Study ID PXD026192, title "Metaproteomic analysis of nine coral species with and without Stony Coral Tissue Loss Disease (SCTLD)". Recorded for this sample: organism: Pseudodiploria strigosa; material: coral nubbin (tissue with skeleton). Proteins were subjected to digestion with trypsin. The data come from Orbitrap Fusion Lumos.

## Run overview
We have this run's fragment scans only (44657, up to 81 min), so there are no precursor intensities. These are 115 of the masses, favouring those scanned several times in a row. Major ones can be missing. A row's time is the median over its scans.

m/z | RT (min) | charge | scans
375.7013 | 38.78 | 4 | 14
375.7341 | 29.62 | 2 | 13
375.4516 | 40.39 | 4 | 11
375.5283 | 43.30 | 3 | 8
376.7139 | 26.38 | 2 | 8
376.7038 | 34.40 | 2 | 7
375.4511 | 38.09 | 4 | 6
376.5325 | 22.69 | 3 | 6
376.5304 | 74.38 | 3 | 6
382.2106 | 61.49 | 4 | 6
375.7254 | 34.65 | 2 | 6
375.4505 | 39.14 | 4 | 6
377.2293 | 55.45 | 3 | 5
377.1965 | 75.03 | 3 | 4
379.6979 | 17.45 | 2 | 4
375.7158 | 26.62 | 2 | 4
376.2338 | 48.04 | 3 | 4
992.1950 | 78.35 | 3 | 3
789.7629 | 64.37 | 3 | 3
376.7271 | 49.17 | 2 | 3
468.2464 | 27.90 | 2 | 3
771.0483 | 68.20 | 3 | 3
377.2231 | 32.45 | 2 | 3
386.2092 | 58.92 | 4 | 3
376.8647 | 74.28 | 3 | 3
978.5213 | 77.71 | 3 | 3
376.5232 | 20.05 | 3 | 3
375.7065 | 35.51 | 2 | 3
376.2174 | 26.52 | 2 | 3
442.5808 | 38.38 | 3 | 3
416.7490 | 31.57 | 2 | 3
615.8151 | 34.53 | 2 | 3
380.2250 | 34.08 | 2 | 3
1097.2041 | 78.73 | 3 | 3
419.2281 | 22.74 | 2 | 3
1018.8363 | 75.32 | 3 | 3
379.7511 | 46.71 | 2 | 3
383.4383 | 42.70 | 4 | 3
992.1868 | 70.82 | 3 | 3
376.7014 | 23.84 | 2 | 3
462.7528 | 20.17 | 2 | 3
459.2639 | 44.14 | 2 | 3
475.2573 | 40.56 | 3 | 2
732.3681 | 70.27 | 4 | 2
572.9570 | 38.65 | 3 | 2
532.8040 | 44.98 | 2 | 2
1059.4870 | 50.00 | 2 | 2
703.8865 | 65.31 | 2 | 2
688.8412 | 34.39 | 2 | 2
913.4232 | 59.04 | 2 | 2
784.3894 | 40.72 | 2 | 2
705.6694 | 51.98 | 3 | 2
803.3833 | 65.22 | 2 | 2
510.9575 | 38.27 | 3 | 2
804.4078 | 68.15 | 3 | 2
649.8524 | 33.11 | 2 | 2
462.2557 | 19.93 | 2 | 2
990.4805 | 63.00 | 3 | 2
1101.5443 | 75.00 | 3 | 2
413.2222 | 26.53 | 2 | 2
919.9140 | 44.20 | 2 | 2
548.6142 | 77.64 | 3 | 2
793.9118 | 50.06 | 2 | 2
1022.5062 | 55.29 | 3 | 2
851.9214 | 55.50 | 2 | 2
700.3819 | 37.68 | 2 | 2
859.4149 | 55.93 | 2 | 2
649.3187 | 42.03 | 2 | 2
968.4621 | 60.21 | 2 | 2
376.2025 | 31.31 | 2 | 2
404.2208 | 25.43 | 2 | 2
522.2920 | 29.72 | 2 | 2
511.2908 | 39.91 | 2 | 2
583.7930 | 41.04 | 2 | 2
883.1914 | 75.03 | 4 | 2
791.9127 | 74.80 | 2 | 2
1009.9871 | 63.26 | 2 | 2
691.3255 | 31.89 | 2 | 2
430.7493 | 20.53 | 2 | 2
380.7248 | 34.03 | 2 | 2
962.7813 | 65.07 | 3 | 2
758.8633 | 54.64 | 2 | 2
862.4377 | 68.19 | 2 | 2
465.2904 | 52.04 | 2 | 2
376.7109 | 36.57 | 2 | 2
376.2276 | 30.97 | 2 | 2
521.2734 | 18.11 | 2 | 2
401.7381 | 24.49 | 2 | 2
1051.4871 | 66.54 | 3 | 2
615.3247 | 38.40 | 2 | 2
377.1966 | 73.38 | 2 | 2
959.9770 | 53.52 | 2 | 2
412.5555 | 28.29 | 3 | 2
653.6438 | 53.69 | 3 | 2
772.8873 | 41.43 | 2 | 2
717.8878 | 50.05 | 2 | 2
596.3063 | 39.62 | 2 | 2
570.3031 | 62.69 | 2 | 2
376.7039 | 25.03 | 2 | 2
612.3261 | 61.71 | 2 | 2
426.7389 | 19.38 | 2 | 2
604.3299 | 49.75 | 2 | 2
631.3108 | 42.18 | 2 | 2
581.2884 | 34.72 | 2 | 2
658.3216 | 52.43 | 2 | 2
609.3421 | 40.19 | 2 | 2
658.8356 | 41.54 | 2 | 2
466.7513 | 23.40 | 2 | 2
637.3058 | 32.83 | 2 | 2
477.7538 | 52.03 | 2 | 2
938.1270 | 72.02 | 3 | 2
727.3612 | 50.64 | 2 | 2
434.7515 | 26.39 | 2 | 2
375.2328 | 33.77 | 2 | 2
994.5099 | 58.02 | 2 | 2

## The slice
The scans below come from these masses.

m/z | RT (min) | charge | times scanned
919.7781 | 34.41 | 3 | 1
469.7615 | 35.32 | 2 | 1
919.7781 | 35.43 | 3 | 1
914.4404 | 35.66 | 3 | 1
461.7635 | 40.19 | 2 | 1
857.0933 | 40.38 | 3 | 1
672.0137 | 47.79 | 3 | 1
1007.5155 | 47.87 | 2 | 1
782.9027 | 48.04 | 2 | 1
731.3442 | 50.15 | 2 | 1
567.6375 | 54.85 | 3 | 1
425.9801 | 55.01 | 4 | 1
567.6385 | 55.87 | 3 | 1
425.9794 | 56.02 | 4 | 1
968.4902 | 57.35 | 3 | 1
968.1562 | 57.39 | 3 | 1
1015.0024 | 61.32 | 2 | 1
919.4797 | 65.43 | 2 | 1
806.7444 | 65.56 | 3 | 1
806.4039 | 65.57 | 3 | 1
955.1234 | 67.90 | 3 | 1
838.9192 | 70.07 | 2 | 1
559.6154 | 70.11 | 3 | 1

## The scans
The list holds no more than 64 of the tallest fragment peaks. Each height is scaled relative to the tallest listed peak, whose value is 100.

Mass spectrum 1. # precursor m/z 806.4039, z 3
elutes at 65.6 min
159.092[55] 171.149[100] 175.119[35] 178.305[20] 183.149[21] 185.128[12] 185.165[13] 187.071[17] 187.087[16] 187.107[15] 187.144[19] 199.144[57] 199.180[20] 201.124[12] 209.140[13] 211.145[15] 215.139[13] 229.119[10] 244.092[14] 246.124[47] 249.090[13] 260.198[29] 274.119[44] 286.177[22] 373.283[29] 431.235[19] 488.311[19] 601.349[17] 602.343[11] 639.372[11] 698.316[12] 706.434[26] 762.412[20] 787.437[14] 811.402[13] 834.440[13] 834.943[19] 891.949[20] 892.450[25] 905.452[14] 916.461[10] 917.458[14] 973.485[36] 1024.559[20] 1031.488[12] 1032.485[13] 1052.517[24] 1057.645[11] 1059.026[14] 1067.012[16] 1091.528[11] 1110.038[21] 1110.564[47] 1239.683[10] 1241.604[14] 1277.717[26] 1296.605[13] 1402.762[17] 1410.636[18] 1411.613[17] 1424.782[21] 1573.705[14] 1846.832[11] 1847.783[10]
Top candidate: VVSWYDNEFGYSNRVIDLLK (0.90)
Peak assignments:
159.09 imm. W
171.15 a2
187.14 y3^2+
199.14 b2
260.20 y2
286.18 b3
373.28 y3
488.31 y4
602.34 y10-17^2+
639.37 y11^2+
834.44 y14^2+
834.94 y14^2+ M+1
891.95 y15^2+
892.45 y15^2+ M+1
973.49 y16^2+
1057.65 y9
1110.04 y18^2+
1277.72 y11
1424.78 y12

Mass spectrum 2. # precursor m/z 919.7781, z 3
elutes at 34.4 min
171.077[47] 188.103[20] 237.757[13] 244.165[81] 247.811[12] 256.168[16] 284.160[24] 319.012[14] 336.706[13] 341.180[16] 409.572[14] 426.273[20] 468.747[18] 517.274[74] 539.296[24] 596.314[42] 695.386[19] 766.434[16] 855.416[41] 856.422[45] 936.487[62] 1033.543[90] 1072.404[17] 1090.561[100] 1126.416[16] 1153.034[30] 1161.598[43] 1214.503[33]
Top candidate: GLP(ox)GIP(ox)GKDGENGEDGAAGPP(ox)GAVGPP(ox)GPR (0.35); something unlisted (0.65)
Peak assignments:
171.08 P(ox)G internal
256.17 a3
284.16 b3
341.18 b4
468.75 y10^2+
517.27 y11^2+
539.30 y5
596.31 y6
695.39 y7
936.49 y10
1033.54 y11
1090.56 y12
1161.60 y13

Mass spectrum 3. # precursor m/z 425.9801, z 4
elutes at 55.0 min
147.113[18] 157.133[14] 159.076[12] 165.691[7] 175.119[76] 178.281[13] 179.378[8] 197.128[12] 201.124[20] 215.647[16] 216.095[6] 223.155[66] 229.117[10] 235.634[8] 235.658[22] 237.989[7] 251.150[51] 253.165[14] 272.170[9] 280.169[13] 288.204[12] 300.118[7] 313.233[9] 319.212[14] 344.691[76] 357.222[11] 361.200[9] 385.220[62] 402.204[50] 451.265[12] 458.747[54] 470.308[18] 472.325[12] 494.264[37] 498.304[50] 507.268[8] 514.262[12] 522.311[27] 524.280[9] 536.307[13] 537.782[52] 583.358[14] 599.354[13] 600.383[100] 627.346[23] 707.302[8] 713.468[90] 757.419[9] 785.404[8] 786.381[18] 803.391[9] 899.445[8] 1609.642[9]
Top candidate: IRDLESALDEEVRR (0.99)
Peak assignments:
159.08 SA internal
175.12 y1
201.12 DL-28 internal
215.65 y3^2+
229.12 DL internal
253.17 b2-17
280.17 y4^2+
344.69 y5^2+
357.22 a3
385.22 b3
402.20 y6^2+
458.75 y7^2+
470.31 a4
494.26 y8^2+
498.30 b4
507.27 b9^2+
514.26 RDLE internal
537.78 y9^2+
599.35 a5
627.35 b5
786.38 y6-17

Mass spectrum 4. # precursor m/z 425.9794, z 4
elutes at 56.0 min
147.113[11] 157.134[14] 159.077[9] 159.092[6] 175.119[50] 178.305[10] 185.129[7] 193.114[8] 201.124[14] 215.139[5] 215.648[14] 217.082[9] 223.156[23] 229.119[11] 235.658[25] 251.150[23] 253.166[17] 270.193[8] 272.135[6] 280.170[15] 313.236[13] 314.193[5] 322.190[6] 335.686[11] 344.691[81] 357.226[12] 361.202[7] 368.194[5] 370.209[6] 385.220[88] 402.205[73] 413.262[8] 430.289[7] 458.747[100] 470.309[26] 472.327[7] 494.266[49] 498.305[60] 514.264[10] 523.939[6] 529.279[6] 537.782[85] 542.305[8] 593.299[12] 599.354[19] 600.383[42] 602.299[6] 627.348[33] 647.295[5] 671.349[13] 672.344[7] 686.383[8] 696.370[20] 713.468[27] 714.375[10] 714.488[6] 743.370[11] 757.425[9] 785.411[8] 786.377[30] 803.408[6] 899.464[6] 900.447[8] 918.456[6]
Same precursor as scan 3. Shared peaks include scan 3's y1, y3^2+, y4^2+, y5^2+, y6^2+, y7^2+, y8^2+ and y9^2+.
Top candidate: IRDLESALDEEVRR (0.99)
Peak assignments:
157.13 AL-28 internal
159.08 SA internal
175.12 y1
185.13 AL internal
193.11 b3^2+
201.12 DL-28 internal
215.65 y3^2+
217.08 ES internal
229.12 DL internal
253.17 b2-17
270.19 b2
272.14 RD internal
280.17 y4^2+
314.19 y2-17
335.69 y5-18^2+
344.69 y5^2+
357.23 a3
368.19 b3-17
385.22 b3
402.21 y6^2+
413.26 y3-17
430.29 y3
458.75 y7^2+
470.31 a4
494.27 y8^2+
498.31 b4
514.26 RDLE internal
537.78 y9^2+
542.31 y4-17
593.30 y10-18^2+
599.35 a5
602.30 y10^2+
627.35 b5
671.35 y5-17
686.38 a6
696.37 b6-18
714.38 b6
757.43 a7
785.41 b7
786.38 y6-17
803.41 y6
899.46 y7-17

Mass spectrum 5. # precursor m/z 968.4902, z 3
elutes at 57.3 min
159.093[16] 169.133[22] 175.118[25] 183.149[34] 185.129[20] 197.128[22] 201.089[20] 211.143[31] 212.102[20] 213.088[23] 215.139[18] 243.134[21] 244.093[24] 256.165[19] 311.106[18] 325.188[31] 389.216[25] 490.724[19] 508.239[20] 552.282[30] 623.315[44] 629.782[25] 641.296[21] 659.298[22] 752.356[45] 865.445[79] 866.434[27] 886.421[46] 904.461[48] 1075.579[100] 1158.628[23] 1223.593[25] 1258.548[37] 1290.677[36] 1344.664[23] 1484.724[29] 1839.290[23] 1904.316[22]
Top candidate: EGESKQNLEDQIIQTNPILEAYGNAK via the M+1 peak (0.90)
Peak assignments:
183.15 PI-28 internal
211.14 PI internal
212.10 NP internal
215.14 LE-28 internal
243.13 LE internal
244.09 DQ internal
325.19 NPI internal
389.22 y4
508.24 b9^2+
552.28 y5
623.32 y6
629.78 b11^2+
641.30 b6-18
659.30 b6
752.36 y7
865.45 y8
886.42 b8
1075.58 y10
1258.55 b11
1290.68 y12
1484.72 b13

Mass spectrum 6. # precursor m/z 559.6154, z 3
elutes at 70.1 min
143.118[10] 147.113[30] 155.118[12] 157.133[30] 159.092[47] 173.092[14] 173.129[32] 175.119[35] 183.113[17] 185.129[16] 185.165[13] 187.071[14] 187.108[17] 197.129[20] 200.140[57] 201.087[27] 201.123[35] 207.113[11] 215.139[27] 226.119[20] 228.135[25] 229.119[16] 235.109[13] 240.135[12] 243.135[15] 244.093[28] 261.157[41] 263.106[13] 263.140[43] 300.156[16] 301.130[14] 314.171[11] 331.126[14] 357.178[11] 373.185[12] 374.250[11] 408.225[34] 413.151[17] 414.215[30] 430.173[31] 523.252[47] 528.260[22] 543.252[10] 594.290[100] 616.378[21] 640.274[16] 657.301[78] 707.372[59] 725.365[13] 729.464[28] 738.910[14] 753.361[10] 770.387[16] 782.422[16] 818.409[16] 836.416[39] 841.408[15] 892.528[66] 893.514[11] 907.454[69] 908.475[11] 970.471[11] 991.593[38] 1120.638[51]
Top candidate: NLWNEIAELADFNK (0.99)
Peak assignments:
147.11 y1
157.13 IA-28 internal
159.09 imm. W
173.09 AE-28 internal
185.13 IA internal
187.07 AD internal
200.14 a2
201.09 AE internal
215.14 EI-28 internal
228.14 b2
235.11 DF-28 internal
243.14 EI internal
244.09 NE internal
261.16 y2
263.11 DF internal
300.16 LAD internal
301.13 WN internal
314.17 EIA internal
357.18 NEI internal
408.23 y3
414.22 b3
430.17 WNE internal
523.25 y4
528.26 b4
594.29 y5
640.27 b5-17
657.30 b5
707.37 y6
753.36 b6-17
770.39 b6
818.41 y7-18
836.42 y7
907.45 y8
970.47 b8
Probable co-eluting peptide: LSGADIEVYLLEKAR/3 at m/z 559.65, with y1 175.12, b2 201.12, y3 374.25, y5 616.38, y6 729.46, y7 892.53, y8 991.59, y9 1120.64

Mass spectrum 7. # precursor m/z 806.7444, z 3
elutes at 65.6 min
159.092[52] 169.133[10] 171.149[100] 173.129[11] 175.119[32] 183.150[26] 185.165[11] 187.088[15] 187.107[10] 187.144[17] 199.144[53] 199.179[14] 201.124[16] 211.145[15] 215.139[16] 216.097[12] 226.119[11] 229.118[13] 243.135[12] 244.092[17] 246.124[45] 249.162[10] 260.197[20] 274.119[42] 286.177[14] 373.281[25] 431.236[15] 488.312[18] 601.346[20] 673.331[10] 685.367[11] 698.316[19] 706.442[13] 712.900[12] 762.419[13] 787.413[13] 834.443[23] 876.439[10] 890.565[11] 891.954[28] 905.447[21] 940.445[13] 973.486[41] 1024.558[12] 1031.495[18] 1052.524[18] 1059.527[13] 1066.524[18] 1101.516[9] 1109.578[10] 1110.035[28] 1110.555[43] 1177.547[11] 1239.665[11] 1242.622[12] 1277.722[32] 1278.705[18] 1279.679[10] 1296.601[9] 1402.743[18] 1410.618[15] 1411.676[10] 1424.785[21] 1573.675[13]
Top candidate: VVSWYDNEFGYSNRVIDLLK via the M+1 peak (0.99)
Peak assignments:
159.09 imm. W
171.15 a2
187.11 VS internal
187.14 y3^2+
199.14 b2
201.12 ID-28 internal
216.10 NE-28 internal
229.12 ID internal
244.09 NE internal
246.12 SW-28 internal
260.20 y2
274.12 SW internal
286.18 b3
373.28 y3
488.31 y4
712.90 y12^2+
834.44 y14^2+
891.95 y15^2+
973.49 y16^2+
1066.52 y17^2+
1101.52 y18-17^2+
1110.04 y18^2+
1277.72 y11
1424.79 y12

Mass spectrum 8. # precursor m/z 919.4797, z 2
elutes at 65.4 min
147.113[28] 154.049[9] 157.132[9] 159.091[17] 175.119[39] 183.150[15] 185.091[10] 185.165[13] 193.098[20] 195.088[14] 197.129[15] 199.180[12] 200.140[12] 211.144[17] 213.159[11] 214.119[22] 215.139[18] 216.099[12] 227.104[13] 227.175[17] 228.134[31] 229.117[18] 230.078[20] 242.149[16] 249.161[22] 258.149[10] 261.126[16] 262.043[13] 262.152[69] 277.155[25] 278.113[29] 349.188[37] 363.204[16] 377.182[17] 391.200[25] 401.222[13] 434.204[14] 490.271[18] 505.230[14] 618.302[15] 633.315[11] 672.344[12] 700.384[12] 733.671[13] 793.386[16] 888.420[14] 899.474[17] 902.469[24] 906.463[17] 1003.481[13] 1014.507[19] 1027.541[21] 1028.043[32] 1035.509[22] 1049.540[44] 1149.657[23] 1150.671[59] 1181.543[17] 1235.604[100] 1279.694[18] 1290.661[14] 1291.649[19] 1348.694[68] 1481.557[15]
Top candidate: VGGYILGEFGNLIAGDSR (0.99)
Peak assignments:
175.12 y1
214.12 b3
242.15 IAG internal
262.15 y2
278.11 GGY internal
349.19 a4
377.18 b4
391.20 GGYI internal
434.20 y4
490.27 b5
505.23 y5
618.30 y12^2+
902.47 y9
1049.54 y10
1235.60 y12
1348.69 y13

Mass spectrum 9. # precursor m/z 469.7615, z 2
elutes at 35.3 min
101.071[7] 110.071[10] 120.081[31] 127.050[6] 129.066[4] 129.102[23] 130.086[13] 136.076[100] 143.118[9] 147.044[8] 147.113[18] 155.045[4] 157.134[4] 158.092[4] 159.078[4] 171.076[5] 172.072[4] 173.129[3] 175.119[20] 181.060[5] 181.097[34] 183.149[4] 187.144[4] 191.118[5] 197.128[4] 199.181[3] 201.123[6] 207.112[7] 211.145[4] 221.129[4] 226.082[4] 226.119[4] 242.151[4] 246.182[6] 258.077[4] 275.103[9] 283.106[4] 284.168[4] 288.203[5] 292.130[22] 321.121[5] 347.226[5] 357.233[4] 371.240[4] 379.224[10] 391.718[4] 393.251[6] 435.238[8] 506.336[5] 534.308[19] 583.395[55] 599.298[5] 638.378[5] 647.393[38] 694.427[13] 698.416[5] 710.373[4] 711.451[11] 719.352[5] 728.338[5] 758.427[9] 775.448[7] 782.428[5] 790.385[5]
Top candidate: YQIVM(ox)IR (0.99)
Peak assignments:
101.07 imm. Q
136.08 imm. Y
158.09 y1-17
175.12 y1
275.10 b2-17
288.20 y2
292.13 b2
371.24 y3-64
435.24 y3
534.31 y4
583.40 y5-64
647.39 y5
711.45 y6-64
758.43 y6-17
775.45 y6

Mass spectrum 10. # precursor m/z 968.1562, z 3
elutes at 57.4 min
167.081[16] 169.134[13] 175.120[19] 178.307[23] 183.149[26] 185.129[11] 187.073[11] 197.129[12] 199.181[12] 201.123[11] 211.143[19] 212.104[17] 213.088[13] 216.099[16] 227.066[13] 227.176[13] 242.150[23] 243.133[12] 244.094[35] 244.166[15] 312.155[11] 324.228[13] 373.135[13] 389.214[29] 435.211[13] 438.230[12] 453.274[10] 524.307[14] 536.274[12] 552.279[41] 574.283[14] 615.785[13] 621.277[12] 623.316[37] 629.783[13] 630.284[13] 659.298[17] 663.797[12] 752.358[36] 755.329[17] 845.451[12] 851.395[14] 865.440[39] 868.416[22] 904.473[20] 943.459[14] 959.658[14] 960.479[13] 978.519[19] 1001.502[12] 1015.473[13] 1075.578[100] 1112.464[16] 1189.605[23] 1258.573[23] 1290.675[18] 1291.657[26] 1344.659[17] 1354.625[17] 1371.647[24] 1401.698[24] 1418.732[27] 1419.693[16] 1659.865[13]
Top candidate: EGESKQNLEDQIIQTNPILEAYGNAK (0.99)
Peak assignments:
183.15 PI-28 internal
187.07 b2
199.18 II-28 internal
201.12 y2-17
211.14 PI internal
212.10 NP internal
216.10 TN internal
227.18 II internal
242.15 QI internal
243.13 LE internal
244.09 DQ internal
312.16 y6^2+
324.23 PIL internal
373.14 EDQ internal
389.21 y4
435.21 b8-17^2+
453.27 PILE internal
524.31 PILEA internal
552.28 y5
621.28 b11-17^2+
623.32 y6
629.78 b11^2+
630.28 b11^2+ M+1
659.30 b6
752.36 y7
755.33 b7-18
865.44 y8
868.42 b8-18
978.52 y9
1015.47 b9
1075.58 y10
1189.61 y11
1258.57 b11
1290.68 y12
1354.63 b12-17
1371.65 b12
1401.70 y13-17
1418.73 y13

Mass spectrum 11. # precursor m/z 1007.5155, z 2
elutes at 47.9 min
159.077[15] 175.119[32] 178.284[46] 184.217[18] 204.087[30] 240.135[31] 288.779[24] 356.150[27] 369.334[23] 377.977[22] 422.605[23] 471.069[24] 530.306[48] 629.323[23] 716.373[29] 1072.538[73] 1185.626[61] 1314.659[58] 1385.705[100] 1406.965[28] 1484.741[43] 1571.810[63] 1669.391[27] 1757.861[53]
Top candidate: KQADSVAELGEQIDNLQR (0.90)
Peak assignments:
175.12 y1
240.14 b2-17
530.31 y4
629.32 b6
1072.54 y9
1185.63 y10
1314.66 y11
1385.71 y12
1484.74 b14
1571.81 y14
1757.86 y16

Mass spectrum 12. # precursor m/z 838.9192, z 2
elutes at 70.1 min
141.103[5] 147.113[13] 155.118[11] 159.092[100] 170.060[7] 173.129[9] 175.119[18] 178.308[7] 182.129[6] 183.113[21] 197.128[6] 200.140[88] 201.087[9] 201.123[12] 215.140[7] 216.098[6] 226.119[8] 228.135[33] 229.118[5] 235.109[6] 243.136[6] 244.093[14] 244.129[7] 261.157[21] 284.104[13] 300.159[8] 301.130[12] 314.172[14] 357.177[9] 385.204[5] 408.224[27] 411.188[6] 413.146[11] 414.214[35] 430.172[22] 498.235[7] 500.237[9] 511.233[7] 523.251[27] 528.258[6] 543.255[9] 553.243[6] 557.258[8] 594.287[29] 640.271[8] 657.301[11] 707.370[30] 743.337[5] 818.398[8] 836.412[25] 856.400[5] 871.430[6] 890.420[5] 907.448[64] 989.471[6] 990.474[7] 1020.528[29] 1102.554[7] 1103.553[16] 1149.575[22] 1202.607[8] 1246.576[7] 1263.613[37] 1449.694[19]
The same neutral mass as scan 6, at another charge and at about the same time. Recurring here: that scan's y1, y2, y3, y4, y5, y6, y7 and y8.
Top candidate: NLWNEIAELADFNK (0.99)
Peak assignments:
147.11 y1
159.09 imm. W
200.14 a2
201.09 AE internal
215.14 EI-28 internal
216.10 NE-28 internal
228.14 b2
243.14 EI internal
244.09 NE internal
244.13 y2-17
261.16 y2
301.13 WN internal
314.17 EIA internal
357.18 NEI internal
408.22 y3
414.21 b3
430.17 WNE internal
511.23 b4-17
523.25 y4
528.26 b4
543.26 LWNE internal
594.29 y5
640.27 b5-17
657.30 b5
707.37 y6
818.40 y7-18
836.41 y7
890.42 y8-17
907.45 y8
1020.53 y9
1149.58 y10
1246.58 y11-17
1263.61 y11
1449.69 y12

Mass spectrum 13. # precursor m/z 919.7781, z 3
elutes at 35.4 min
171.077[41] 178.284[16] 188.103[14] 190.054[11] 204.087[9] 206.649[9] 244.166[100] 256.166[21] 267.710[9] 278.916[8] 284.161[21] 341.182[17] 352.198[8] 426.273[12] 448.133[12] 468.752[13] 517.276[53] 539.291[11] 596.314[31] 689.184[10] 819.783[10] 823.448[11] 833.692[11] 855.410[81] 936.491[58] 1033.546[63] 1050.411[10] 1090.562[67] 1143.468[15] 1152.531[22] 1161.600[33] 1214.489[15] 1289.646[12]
Top candidate: GLP(ox)GIP(ox)GKDGENGEDGAAGPP(ox)GAVGPP(ox)GPR (0.35); something unlisted (0.65)
Peak assignments:
171.08 P(ox)G internal
256.17 a3
284.16 b3
341.18 b4
468.75 y10^2+
517.28 y11^2+
539.29 y5
596.31 y6
823.45 y9
936.49 y10
1033.55 y11
1090.56 y12
1152.53 y25^2+
1161.60 y13
1289.65 y15

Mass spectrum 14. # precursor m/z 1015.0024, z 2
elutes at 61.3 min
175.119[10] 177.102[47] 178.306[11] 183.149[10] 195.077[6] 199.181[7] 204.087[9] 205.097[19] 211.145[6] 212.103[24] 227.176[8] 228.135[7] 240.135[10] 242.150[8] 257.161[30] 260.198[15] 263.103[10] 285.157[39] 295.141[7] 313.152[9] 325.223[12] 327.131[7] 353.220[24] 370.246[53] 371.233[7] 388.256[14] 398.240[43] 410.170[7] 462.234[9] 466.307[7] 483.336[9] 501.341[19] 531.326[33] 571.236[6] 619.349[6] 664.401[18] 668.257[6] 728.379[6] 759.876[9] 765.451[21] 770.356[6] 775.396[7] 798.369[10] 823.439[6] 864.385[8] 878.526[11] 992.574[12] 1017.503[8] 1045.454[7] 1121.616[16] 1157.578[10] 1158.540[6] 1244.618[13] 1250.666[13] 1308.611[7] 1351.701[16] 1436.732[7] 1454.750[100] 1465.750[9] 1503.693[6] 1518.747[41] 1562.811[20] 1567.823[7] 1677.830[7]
Top candidate: GFFDPNTEENLTYLQLK (0.99)
Peak assignments:
177.10 a2
205.10 b2
260.20 y2
295.14 PNT-18 internal
313.15 PNT internal
327.13 DPN internal
370.25 y3-18
371.23 y3-17
388.26 y3
410.17 FFD internal
501.34 y4
571.24 PNTEE internal
664.40 y5
765.45 y6
878.53 y7
992.57 y8
1121.62 y9
1250.67 y10
1351.70 y11
1465.75 y12
1562.81 y13
1677.83 y14

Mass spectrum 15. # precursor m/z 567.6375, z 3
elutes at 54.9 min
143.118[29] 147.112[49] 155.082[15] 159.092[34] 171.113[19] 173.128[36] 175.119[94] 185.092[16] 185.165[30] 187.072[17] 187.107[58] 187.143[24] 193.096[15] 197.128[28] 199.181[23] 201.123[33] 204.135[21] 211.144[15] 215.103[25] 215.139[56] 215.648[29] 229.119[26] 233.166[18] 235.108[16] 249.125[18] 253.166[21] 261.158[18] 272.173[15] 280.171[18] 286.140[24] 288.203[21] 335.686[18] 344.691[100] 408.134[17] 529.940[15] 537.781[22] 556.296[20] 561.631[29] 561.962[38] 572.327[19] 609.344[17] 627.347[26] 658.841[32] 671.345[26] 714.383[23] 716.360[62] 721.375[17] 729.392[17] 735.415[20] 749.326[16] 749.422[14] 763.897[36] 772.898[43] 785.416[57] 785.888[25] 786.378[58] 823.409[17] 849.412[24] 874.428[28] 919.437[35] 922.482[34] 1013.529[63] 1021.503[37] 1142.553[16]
Same neutral mass as scan 3, at another charge and at about the same time. The peaks in common include that scan's b5, y1, y3^2+, y4^2+, y5^2+ and y9^2+.
Top candidate: IRDLESALDEEVRR (0.99)
Peak assignments:
175.12 y1
201.12 DL-28 internal
215.65 y3^2+
229.12 DL internal
253.17 b2-17
280.17 y4^2+
335.69 y5-18^2+
344.69 y5^2+
529.94 y13^3+
537.78 y9^2+
561.63 p-18^3+
561.96 p-17^3+
609.34 b5-18
627.35 b5
658.84 y11^2+
671.35 y5-17
714.38 b6
716.36 y12^2+
763.90 b13^2+
785.42 b7
785.89 y13-17^2+
786.38 y6-17
1013.53 b9

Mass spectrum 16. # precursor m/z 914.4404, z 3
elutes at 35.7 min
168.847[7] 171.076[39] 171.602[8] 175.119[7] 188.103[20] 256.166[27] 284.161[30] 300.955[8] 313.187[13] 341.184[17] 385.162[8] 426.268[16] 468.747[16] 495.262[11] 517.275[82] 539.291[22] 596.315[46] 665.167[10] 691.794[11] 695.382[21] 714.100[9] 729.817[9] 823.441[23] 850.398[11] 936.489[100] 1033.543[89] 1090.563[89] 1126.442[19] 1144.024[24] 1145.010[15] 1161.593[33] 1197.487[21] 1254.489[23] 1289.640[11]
Top candidate: GLP(ox)GIPGKDGENGEDGAAGPP(ox)GAVGPP(ox)GPR (0.35); something unlisted (0.65)
Peak assignments:
171.08 P(ox)G internal
175.12 y1
256.17 a3
284.16 b3
313.19 a4
341.18 b4
468.75 y10^2+
517.28 y11^2+
539.29 y5
596.32 y6
695.38 y7
823.44 y9
936.49 y10
1033.54 y11
1090.56 y12
1161.59 y13

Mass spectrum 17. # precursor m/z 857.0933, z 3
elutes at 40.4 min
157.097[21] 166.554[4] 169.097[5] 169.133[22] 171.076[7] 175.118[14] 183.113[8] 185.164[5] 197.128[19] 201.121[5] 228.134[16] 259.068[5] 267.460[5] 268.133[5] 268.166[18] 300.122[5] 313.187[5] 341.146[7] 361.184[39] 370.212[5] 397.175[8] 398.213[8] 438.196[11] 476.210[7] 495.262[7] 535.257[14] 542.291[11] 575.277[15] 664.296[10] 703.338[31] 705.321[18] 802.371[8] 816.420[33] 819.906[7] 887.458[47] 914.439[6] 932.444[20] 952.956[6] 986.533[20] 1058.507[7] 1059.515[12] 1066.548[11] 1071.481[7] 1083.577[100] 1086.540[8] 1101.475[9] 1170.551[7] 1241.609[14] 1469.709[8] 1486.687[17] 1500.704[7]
Top candidate: VGAP(ox)GPP(ox)GPP(ox)GPP(ox)GESAPVAIQVDGER (0.55); something unlisted (0.45)
Peak assignments:
157.10 b2
169.10 AP internal
169.13 PV-28 internal
171.08 P(ox)G internal
175.12 y1
197.13 PV internal
228.13 b3
268.17 APV internal
313.19 AIQ internal
361.18 y3
438.20 P(ox)GPP(ox)G internal
476.21 y4
495.26 b6
542.29 y10^2+
575.28 y5
703.34 y6
816.42 y7
887.46 y8
914.44 b11-18
932.44 b11
952.96 y19^2+
986.53 y9
1066.55 y10-17
1083.58 y10
1086.54 y22^2+
1486.69 b17

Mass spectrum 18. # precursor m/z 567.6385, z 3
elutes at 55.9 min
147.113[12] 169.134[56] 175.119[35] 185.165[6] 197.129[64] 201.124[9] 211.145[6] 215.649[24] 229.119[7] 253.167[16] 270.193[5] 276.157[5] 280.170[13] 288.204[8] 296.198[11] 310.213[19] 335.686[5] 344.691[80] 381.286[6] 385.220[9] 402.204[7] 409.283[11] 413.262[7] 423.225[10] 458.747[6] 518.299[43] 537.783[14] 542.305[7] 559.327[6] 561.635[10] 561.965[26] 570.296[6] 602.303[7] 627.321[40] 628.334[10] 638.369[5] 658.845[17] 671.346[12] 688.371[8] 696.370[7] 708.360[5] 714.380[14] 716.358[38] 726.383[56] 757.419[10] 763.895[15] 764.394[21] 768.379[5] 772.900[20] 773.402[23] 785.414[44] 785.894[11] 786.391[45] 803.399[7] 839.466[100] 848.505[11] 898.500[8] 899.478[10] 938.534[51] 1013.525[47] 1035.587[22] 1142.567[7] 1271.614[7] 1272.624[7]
Same neutral mass as scan 3, in a different charge state. The peaks in common include scan 3's b3, y1, y3^2+, y4^2+, y5^2+, y6^2+, y7^2+ and y9^2+.
Top candidate: IRDLESALDEEVRR (0.99)
Peak assignments:
175.12 y1
201.12 DL-28 internal
215.65 y3^2+
229.12 DL internal
253.17 b2-17
270.19 b2
280.17 y4^2+
335.69 y5-18^2+
344.69 y5^2+
385.22 b3
402.20 y6^2+
413.26 y3-17
458.75 y7^2+
537.78 y9^2+
542.31 y4-17
559.33 y4
561.64 p-18^3+
561.97 p-17^3+
602.30 y10^2+
658.85 y11^2+
671.35 y5-17
688.37 y5
696.37 b6-18
714.38 b6
716.36 y12^2+
757.42 a7
763.90 b13^2+
764.39 b13^2+ M+1
785.41 b7
785.89 y13-17^2+
803.40 y6
898.50 b8
1013.53 b9
1142.57 b10
1271.61 b11
1272.62 b11 M+1

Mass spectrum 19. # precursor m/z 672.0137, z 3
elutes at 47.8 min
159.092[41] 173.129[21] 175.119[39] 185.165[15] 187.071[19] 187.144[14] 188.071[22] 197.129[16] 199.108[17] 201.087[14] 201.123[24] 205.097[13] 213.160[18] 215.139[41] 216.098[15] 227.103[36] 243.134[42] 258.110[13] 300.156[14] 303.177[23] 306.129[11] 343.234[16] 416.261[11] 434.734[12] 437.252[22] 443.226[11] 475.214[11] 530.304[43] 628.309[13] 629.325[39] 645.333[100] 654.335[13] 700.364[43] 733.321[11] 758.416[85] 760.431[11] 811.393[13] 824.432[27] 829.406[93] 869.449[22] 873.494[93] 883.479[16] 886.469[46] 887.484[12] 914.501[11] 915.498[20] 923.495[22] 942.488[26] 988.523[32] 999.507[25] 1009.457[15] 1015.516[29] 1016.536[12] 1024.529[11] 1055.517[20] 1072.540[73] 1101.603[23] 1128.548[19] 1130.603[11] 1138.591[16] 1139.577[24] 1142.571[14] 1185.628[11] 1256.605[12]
Same neutral mass as scan 11, at another charge and at about the same time. The peaks in common include scan 11's b6, y1, y4, y9 and y10.
Top candidate: KQADSVAELGEQIDNLQR (0.99)
Peak assignments:
175.12 y1
187.07 AD internal
201.09 AE internal
215.14 EL-28 internal
243.13 EL internal
258.11 EQ internal
300.16 VAE internal
303.18 y2
416.26 y3
434.73 y7-18^2+
443.23 b4
530.30 y4
628.31 y5-17
629.33 b6
645.33 y5
700.36 b7
758.42 y6
811.39 b8-18
829.41 b8
869.45 y7-17
886.47 y7
942.49 b9
999.51 b10
1015.52 y8
1055.52 y9-17
1072.54 y9
1128.55 b11
1185.63 y10
1256.61 b12

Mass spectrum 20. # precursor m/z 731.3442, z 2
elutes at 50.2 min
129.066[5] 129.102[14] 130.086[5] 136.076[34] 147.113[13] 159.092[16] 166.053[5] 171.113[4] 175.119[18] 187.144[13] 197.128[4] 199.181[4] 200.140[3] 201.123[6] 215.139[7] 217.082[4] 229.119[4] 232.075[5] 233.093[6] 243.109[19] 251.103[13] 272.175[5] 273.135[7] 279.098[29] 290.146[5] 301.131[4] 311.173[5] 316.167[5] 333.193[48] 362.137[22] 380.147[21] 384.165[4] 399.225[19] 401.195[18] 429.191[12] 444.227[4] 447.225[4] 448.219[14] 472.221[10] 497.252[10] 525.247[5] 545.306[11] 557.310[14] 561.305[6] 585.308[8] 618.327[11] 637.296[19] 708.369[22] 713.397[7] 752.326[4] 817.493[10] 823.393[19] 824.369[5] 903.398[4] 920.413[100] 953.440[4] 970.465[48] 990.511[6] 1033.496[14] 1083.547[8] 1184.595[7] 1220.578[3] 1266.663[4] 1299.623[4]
Top candidate: GANWIPADAFEDR (0.99)
Peak assignments:
129.07 b2
159.09 imm. W
175.12 y1
243.11 b3
290.15 y2
401.20 a4
429.19 b4
525.25 b5-17
637.30 y5
752.33 y6
920.41 y8
1033.50 y9

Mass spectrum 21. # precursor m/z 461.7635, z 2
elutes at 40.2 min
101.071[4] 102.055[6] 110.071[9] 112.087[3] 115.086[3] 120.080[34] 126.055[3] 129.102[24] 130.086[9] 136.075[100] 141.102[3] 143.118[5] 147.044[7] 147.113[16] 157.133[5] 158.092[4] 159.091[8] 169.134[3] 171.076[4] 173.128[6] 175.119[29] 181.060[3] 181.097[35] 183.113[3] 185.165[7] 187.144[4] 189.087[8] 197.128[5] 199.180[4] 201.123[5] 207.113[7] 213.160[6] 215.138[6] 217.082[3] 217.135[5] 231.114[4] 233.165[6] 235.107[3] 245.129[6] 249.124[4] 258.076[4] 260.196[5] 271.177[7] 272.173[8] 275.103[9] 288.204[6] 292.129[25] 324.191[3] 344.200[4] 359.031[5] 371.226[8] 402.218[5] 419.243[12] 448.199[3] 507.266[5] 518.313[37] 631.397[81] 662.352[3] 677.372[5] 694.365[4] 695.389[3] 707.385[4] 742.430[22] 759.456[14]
Compared with scan 9, the neutral mass is about 16.00 Da lighter. Recurring here: scan 9's b2, y1 and y2. Moved by the same mass: scan 9's y3 to 419.24, y4 to 518.31, y5 to 631.40, y6 to 759.46.
Top candidate: YQIVMIR (0.99)
Peak assignments:
101.07 imm. Q
112.09 imm. R-17
136.08 imm. Y
158.09 y1-17
175.12 y1
185.17 IV-28 internal
213.16 IV internal
231.11 VM internal
271.18 y2-17
275.10 b2-17
288.20 y2
292.13 b2
344.20 IVM internal
402.22 y3-17
419.24 y3
518.31 y4
631.40 y5
742.43 y6-17
759.46 y6

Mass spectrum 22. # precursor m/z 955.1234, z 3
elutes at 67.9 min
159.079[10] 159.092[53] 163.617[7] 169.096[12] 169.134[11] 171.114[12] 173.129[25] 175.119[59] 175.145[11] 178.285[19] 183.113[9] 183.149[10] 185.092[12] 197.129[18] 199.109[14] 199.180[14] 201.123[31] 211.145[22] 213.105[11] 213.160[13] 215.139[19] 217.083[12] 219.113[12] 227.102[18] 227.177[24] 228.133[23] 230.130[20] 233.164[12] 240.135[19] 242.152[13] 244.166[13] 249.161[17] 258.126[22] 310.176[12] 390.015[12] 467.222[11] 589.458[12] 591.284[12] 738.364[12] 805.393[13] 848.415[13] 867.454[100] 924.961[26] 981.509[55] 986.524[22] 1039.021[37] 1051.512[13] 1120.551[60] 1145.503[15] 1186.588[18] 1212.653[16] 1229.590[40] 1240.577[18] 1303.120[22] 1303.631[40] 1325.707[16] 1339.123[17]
Top candidate: WAFSMYDLDGNGYISRPEMLEIVR via the M+1 peak (0.90)
Peak assignments:
159.09 imm. W
173.13 IS-28 internal
175.12 y1
183.11 IS-18 internal
199.11 PE-28 internal
201.12 IS internal
213.16 IV internal
219.11 AF internal
227.10 PE internal
230.13 a2
258.13 b2
867.45 y15^2+
924.96 y16^2+
981.51 y17^2+
986.52 y8
1039.02 y18^2+
1120.55 y19^2+
1229.59 y21^2+
1303.12 y22^2+
1303.63 y22^2+ M+1

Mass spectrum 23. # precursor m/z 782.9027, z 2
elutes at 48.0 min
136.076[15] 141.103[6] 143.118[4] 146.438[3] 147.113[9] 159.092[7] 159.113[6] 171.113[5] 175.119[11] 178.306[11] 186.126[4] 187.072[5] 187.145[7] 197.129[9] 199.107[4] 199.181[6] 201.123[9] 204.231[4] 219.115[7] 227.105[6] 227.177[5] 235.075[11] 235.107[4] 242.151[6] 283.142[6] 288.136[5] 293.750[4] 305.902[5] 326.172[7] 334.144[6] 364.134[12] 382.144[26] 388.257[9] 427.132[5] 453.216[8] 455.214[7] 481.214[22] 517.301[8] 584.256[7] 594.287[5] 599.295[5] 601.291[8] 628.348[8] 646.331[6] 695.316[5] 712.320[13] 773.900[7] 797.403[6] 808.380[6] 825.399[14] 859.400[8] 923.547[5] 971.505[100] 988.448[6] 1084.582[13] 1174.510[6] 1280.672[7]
Top candidate: FSM(ox)VIPEVEEQLK (0.99)
Peak assignments:
147.11 y1
199.11 PE-28 internal
227.11 PE internal
235.08 SM(ox) internal
235.11 b2
242.15 QL internal
326.17 PEV internal
334.14 SM(ox)V internal
364.13 b3-18
382.14 b3
388.26 y3
453.22 a4
455.21 PEVE internal
481.21 b4
517.30 y4
584.26 PEVEE internal
594.29 b5
646.33 y5
712.32 PEVEEQ internal
773.90 p-18^2+
971.51 y8
1084.58 y9

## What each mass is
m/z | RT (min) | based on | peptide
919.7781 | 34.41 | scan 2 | GLP(ox)GIP(ox)GKDGENGEDGAAGPP(ox)GAVGPP(ox)GPR (only a guess)
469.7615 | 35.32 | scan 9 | YQIVM(ox)IR
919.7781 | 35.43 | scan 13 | GLP(ox)GIP(ox)GKDGENGEDGAAGPP(ox)GAVGPP(ox)GPR (only a guess)
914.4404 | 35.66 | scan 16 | GLP(ox)GIPGKDGENGEDGAAGPP(ox)GAVGPP(ox)GPR (only a guess)
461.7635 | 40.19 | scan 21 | YQIVMIR
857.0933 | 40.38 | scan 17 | VGAP(ox)GPP(ox)GPP(ox)GPP(ox)GESAPVAIQVDGER (uncertain)
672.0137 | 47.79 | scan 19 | KQADSVAELGEQIDNLQR
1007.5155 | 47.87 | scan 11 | KQADSVAELGEQIDNLQR
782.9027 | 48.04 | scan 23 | FSM(ox)VIPEVEEQLK
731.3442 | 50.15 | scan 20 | GANWIPADAFEDR
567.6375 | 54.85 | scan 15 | IRDLESALDEEVRR
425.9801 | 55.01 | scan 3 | IRDLESALDEEVRR
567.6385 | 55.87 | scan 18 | IRDLESALDEEVRR
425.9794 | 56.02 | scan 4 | IRDLESALDEEVRR
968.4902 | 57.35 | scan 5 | EGESKQNLEDQIIQTNPILEAYGNAK via the M+1 peak
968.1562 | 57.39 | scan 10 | EGESKQNLEDQIIQTNPILEAYGNAK
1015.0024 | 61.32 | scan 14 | GFFDPNTEENLTYLQLK
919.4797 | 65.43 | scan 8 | VGGYILGEFGNLIAGDSR
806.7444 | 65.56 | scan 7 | VVSWYDNEFGYSNRVIDLLK via the M+1 peak
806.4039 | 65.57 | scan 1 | VVSWYDNEFGYSNRVIDLLK
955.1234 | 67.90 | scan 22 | WAFSMYDLDGNGYISRPEMLEIVR via the M+1 peak
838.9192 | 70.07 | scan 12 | NLWNEIAELADFNK
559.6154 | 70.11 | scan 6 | NLWNEIAELADFNK